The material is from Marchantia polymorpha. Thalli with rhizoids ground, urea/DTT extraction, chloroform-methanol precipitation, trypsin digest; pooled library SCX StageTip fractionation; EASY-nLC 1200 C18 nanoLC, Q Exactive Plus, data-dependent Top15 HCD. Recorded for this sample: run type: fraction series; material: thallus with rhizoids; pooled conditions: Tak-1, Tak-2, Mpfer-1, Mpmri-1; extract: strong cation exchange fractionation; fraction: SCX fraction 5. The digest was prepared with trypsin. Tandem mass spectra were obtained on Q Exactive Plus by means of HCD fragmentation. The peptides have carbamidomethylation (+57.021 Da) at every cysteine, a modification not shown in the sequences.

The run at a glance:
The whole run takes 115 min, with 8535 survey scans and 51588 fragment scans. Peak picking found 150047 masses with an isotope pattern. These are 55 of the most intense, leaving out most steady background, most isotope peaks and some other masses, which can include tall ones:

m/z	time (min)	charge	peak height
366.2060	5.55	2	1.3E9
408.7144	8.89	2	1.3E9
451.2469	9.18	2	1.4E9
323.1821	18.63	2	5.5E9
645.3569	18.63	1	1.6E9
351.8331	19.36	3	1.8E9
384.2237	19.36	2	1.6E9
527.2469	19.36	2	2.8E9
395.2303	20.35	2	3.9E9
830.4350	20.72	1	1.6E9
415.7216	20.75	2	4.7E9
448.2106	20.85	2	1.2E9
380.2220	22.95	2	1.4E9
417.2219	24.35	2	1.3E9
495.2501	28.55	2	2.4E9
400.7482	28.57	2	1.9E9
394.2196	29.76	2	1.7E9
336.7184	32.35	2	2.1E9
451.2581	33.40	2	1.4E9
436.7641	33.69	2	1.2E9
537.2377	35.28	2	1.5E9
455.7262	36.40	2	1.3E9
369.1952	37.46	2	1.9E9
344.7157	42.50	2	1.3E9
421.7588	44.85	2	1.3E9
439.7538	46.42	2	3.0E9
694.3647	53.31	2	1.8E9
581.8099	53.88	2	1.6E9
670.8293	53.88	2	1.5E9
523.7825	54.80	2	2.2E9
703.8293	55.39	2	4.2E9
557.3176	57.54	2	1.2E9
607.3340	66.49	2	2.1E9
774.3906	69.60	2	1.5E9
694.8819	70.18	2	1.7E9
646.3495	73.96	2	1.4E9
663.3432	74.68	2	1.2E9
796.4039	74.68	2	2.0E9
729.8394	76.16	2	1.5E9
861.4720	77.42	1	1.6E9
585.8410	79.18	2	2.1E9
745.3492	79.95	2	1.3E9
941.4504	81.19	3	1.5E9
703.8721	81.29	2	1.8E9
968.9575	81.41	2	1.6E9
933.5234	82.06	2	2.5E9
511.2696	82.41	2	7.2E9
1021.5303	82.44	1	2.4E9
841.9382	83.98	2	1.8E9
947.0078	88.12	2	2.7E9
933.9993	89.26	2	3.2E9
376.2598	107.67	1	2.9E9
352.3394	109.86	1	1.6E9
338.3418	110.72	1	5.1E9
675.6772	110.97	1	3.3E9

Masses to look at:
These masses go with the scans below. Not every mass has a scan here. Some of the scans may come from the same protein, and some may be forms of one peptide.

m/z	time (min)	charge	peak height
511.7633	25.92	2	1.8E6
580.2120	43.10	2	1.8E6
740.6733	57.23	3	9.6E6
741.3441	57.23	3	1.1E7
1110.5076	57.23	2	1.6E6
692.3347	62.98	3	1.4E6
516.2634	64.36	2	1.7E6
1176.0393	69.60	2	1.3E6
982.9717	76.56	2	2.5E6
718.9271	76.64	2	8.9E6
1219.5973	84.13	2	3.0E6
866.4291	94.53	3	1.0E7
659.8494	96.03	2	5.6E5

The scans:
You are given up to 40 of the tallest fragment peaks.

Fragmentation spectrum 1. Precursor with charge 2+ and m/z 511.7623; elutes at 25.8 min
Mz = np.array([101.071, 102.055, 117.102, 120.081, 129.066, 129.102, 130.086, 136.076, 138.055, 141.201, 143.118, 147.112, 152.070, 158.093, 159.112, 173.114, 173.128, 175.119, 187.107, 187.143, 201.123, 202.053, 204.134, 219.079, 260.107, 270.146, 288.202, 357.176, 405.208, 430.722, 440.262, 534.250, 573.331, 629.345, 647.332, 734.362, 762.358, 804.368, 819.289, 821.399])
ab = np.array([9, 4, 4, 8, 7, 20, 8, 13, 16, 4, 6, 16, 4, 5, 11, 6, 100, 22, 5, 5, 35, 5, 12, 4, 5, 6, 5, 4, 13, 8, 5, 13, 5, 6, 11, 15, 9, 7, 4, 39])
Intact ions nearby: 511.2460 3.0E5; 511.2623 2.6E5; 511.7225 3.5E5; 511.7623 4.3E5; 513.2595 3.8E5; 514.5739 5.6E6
Fragment assignments:
  102.055 imm. E
  129.102 y1-H2O
  130.086 y1-NH3
  147.112 y1
  173.128 a2
  187.107 y2-NH3
  201.123 b2
  204.134 y2
  270.146 b3-H2O
  357.176 b4-H2O
  405.208 y4
  534.250 y5
  647.332 y6
  734.362 y7
  804.368 y8-NH3
  821.399 y8
Shortlist:
1. SLSSIESNGK picked at isotope +1 - 99%
From: RING-type E3 ubiquitin transferase (AXG93_4876s1120, A0A176WDT8)

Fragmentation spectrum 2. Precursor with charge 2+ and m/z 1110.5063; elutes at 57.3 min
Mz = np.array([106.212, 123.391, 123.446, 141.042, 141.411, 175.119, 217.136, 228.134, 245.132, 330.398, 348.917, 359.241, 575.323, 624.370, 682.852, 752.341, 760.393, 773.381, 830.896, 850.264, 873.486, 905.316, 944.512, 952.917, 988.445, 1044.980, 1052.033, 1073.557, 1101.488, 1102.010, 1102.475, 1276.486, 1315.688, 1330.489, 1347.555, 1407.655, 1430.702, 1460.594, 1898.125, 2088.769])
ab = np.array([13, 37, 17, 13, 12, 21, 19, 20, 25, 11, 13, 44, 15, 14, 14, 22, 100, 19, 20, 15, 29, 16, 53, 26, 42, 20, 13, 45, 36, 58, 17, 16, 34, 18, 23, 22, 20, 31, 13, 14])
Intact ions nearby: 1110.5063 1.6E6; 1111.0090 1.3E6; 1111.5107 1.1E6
Fragment assignments:
  175.119 y1
  217.136 a2
  245.132 b2
  359.241 y3
  575.323 y5
  760.393 y7
  773.381 y14++
  830.896 y15++
  873.486 y8
  905.316 b8
  944.512 y9
  952.917 y17++
  988.445 y18++
  1044.980 y19++
  1073.557 y10
  1101.488 prec-H2O++
  1102.010 prec-NH3++
  1276.486 b11
  1315.688 y12
  1330.489 b12-NH3
  1347.555 b12
  1430.702 y13
  1460.594 b13
Shortlist:
1. MLAEDDDDNKEAIGQTDALR - 99%
From: RING-type E3 ubiquitin transferase (AXG93_4876s1120, A0A176WDT8)

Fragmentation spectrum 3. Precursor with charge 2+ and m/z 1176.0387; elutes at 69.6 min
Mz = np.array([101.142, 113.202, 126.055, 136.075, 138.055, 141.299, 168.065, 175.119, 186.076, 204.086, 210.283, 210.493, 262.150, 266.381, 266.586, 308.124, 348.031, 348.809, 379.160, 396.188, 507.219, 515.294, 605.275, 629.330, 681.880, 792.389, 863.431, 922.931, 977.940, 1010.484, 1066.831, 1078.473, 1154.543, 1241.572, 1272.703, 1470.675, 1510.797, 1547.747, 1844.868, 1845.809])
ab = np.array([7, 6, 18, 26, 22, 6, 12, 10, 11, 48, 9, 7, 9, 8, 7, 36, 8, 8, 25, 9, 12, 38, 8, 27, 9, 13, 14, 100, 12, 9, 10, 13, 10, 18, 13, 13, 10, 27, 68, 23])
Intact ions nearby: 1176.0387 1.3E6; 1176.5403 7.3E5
Fragment assignments:
  136.075 imm. Y
  175.119 y1
  262.150 y2
  308.124 b3
  379.160 b4
  507.219 b5
  515.294 y5
  629.330 y6
  792.389 y7
  863.431 y8
  922.931 y18++
  977.940 y19-H2O++
  1154.543 y11
  1241.572 y12
  1470.675 y14
  1844.868 y18
Shortlist:
1. SGYAQPGGYTQSGSFAYNPGVSR - 99%
From: RING-type domain-containing protein (Mp_6g16430, A0AAF6BSQ3)

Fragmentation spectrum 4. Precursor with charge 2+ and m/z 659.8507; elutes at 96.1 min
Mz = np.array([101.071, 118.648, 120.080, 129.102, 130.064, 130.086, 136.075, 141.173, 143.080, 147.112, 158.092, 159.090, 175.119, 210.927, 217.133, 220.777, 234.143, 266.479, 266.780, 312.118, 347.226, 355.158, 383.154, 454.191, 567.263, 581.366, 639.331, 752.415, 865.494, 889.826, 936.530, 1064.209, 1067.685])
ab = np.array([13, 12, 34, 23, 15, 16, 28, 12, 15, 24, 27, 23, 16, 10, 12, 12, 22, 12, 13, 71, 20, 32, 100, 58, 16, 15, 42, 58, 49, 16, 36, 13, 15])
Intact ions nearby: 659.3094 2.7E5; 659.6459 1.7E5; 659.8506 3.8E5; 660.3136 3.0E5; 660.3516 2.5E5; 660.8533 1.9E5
Fragment assignments:
  101.071 imm. Q
  129.102 y1-H2O
  130.086 y1-NH3
  136.075 imm. Y
  143.080 int. AA
  147.112 y1
  234.143 y2
  312.118 b3
  347.226 y3
  355.158 a4
  383.154 b4
  454.191 b5
  639.331 y5
  752.415 y6
  865.494 y7
  936.530 y8
Shortlist:
1. (-17.03)-QEAAALLYELSK - 99%
From: RING-type E3 ubiquitin transferase (AXG93_4876s1120, A0A176WDT8)

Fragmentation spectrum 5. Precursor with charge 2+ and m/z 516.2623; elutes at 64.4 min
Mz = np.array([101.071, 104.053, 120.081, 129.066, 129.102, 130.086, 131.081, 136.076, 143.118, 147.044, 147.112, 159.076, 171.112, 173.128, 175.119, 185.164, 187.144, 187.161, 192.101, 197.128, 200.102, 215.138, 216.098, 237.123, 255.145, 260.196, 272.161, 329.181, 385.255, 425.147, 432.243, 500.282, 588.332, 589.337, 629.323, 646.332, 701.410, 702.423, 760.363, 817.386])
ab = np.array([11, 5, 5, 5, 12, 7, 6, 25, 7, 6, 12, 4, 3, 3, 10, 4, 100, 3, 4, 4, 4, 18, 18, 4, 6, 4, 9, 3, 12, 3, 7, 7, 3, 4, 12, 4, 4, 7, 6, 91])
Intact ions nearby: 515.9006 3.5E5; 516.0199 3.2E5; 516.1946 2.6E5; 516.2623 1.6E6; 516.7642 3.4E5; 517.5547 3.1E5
Fragment assignments:
  104.053 imm. M
  143.118 int. LG-CO
  171.112 int. LG
  175.119 y1
  187.144 a2
  197.128 b2-H2O
  215.138 b2
  255.145 y2-NH3
  272.161 b3
  385.255 y3
  500.282 y4
  629.323 y5
  760.363 b7
  817.386 y7
Shortlist:
1. TLGMEDLPR - 99%
From: RING-type E3 ubiquitin transferase (AXG93_4876s1120, A0A176WDT8)

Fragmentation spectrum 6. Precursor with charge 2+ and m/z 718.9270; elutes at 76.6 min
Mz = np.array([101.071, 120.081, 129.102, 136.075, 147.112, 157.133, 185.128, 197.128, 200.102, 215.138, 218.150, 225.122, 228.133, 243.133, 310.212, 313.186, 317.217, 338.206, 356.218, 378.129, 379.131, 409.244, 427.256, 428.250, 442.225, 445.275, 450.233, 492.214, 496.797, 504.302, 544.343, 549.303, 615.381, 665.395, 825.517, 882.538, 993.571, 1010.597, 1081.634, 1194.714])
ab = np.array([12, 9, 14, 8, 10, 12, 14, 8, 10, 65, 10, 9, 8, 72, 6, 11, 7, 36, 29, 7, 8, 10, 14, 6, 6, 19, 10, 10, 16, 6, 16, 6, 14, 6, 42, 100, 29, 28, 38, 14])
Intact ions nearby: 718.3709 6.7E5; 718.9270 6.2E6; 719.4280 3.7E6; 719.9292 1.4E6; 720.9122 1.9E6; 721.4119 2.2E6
Fragment assignments:
  101.071 imm. Q
  129.102 y1-H2O
  147.112 y1
  157.133 int. LA-CO
  185.128 int. LA
  200.102 int. AQ
  215.138 a2
  218.150 y2
  225.122 b2-H2O
  228.133 int. VQ
  243.133 b2
  313.186 int. LAQ
  317.217 y3
  338.206 b3-H2O
  356.218 b3
  409.244 b4-H2O
  427.256 b4
  428.250 y4-NH3
  445.275 y4
  544.343 y5
  615.381 y6
  825.517 y8
  882.538 y9
  993.571 y10-NH3
  1010.597 y10
  1081.634 y11
  1194.714 y12
Shortlist:
1. EILAQGPLAVQVAK - 99%
From: Enoyl-CoA hydratase (Mp_6g05140, A0AAF6BNQ1)

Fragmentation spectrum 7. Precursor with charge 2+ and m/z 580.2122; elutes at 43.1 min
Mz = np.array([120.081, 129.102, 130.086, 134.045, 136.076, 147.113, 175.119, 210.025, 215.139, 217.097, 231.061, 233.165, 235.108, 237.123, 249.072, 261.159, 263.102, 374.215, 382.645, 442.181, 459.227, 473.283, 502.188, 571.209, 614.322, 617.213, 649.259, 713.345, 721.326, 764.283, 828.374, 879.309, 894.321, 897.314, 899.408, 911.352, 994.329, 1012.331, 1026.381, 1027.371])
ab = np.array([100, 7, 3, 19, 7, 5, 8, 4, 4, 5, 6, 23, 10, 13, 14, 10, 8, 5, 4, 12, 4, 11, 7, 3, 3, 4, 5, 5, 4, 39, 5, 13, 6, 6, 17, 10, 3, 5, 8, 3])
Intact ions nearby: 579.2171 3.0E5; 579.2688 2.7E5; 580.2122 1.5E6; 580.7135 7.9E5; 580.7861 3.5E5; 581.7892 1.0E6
Fragment assignments:
  120.081 imm. F
  134.045 y1
  231.061 y2-H2O
  235.108 a2
  249.072 y2
  263.102 b2
  382.645 b6++
  502.188 int. DDRD
  571.209 prec-H2O++
  649.259 b5
  764.283 b6
  879.309 y7-H2O
  894.321 b7-NH3
  897.314 y7
  911.352 b7
  994.329 y8-H2O
  1026.381 b8
Shortlist:
1. FDDRDDFDD - 90%
From: Uncharacterized protein (Mp_3g13950, A0AAF6B0K1)

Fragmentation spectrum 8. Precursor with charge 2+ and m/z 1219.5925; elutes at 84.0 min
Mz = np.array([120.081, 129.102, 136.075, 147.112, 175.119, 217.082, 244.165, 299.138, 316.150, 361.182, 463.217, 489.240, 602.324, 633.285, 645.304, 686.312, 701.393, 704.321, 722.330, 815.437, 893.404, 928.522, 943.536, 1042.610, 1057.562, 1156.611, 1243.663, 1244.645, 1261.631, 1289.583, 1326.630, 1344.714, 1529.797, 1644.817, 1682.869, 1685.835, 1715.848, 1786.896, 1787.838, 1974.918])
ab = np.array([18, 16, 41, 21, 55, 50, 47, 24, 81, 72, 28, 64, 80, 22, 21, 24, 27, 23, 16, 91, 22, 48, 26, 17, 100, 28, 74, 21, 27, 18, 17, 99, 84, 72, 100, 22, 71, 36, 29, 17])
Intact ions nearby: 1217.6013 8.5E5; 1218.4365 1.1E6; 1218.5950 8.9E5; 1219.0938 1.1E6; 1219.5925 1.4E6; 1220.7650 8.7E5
Fragment assignments: nothing assigned
Shortlist: unidentified

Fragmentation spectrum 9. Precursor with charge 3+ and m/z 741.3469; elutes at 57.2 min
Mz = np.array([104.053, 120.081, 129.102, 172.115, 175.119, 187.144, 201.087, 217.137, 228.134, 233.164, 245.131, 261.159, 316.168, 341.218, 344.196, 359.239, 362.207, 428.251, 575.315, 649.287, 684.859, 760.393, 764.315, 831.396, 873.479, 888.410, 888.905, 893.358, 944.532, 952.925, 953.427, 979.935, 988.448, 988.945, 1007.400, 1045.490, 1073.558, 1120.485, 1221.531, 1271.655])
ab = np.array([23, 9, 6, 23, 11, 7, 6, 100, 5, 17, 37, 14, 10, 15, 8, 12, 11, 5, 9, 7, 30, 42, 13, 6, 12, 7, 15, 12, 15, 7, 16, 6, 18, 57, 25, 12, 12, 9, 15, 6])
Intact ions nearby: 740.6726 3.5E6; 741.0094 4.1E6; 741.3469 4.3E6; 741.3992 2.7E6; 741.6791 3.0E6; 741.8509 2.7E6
Fragment assignments:
  104.053 imm. M
  175.119 y1
  201.087 int. AE
  217.137 a2
  245.131 b2
  316.168 b3
  359.239 y3
  575.315 y5
  760.393 y7
  873.479 y8
  888.410 y16++
  888.905 y16++ M+1
  952.925 y17++
  953.427 y17++ M+1
  979.935 y18-NH3++
  988.448 y18++
  988.945 y18++ M+1
  1073.558 y10
Shortlist:
1. MLAEDDDDNKEAIGQTDALR picked at isotope +2 - 95%
From: RING-type E3 ubiquitin transferase (AXG93_4876s1120, A0A176WDT8)

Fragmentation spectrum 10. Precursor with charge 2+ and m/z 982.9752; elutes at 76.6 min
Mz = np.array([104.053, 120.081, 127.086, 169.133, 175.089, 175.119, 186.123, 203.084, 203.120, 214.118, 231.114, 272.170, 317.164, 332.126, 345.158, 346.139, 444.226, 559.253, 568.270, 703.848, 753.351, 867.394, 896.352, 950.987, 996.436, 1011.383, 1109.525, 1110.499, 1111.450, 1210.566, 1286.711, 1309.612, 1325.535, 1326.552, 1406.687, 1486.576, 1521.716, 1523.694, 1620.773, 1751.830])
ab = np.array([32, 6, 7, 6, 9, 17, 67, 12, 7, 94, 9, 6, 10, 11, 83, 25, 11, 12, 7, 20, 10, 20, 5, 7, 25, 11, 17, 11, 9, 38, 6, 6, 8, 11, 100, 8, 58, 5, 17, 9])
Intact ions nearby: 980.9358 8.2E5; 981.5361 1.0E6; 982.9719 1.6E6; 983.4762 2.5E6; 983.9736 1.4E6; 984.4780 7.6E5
Fragment assignments:
  104.053 imm. M
  175.119 y1
  186.123 a2
  203.120 int. VM-CO
  214.118 b2
  231.114 int. VM
  317.164 a3
  345.158 b3
  346.139 int. MVD
  444.226 b4
  559.253 b5
  568.270 y4
  703.848 y12++
  753.351 y6
  867.394 y7
  996.436 y8
  1109.525 y9
  1210.566 y10
  1406.687 y12
  1521.716 y13
  1620.773 y14
  1751.830 y15
Shortlist:
1. NVMVDPVTLENGQTYER - 99%
From: RING-type E3 ubiquitin transferase (AXG93_4876s1120, A0A176WDT8)

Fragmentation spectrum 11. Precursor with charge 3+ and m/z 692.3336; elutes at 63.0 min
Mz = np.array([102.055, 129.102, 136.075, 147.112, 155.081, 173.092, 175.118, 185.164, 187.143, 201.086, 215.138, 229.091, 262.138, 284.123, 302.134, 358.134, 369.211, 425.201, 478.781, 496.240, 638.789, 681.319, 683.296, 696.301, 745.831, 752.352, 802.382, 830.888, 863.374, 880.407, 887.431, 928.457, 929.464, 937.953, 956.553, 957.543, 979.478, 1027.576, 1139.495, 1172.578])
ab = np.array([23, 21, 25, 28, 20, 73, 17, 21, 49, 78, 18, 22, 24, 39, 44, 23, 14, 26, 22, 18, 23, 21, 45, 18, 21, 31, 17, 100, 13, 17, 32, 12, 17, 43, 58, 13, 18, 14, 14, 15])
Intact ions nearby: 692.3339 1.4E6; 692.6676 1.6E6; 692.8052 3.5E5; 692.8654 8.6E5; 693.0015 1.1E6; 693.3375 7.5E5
Fragment assignments:
  102.055 imm. E
  129.102 y1-H2O
  136.075 imm. Y
  147.112 y1
  173.092 a2
  187.143 int. TI-CO
  201.086 b2
  215.138 int. TI
  262.138 y2
  284.123 b3-H2O
  302.134 b3
  425.201 y3
  496.240 y4
  638.789 y11++
  681.319 y6
  696.301 y12++
  745.831 y13++
  752.352 y7
  802.382 y14++
  830.888 y15++
  880.407 y8
  887.431 y16++
  937.953 y17++
  979.478 y9
Shortlist:
1. AETIGLVDHCVQAGQAYDK - 99%
From: Enoyl-CoA hydratase (Mp_6g05140, A0AAF6BNQ1)

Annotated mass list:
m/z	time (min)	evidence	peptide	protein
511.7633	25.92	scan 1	SLSSIESNGK picked at isotope +1	RING-type E3 ubiquitin transferase (A0A176WDT8)
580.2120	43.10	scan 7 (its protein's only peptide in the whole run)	FDDRDDFDD	Uncharacterized protein (A0AAF6B0K1) (rests on one peptide)
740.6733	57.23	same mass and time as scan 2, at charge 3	MLAEDDDDNKEAIGQTDALR	RING-type E3 ubiquitin transferase (A0A176WDT8)
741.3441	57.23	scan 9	MLAEDDDDNKEAIGQTDALR picked at isotope +2	RING-type E3 ubiquitin transferase (A0A176WDT8)
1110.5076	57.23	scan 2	MLAEDDDDNKEAIGQTDALR	RING-type E3 ubiquitin transferase (A0A176WDT8)
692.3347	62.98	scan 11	AETIGLVDHCVQAGQAYDK	Enoyl-CoA hydratase (A0AAF6BNQ1)
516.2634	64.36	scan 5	TLGMEDLPR	RING-type E3 ubiquitin transferase (A0A176WDT8)
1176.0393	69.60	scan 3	SGYAQPGGYTQSGSFAYNPGVSR	RING-type domain-containing protein (A0AAF6BSQ3)
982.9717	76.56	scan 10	NVMVDPVTLENGQTYER	RING-type E3 ubiquitin transferase (A0A176WDT8)
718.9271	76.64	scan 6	EILAQGPLAVQVAK	Enoyl-CoA hydratase (A0AAF6BNQ1)
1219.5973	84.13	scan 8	not assigned	-
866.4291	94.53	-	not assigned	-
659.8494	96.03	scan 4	(-17.03)-QEAAALLYELSK	RING-type E3 ubiquitin transferase (A0A176WDT8)

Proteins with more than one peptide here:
- Scans 1, 2, 4, 5, 9 and 10: 5 peptides of RING-type E3 ubiquitin transferase (AXG93_4876s1120, A0A176WDT8). These scans cover residues 232-240, 314-330, 450-469, 484-495 and 617-626 of its 1093 residues.
- Scans 6 and 11: 2 peptides of Enoyl-CoA hydratase (Mp_6g05140, A0AAF6BNQ1). These scans cover residues 279-297 and 304-317 of its 366 residues.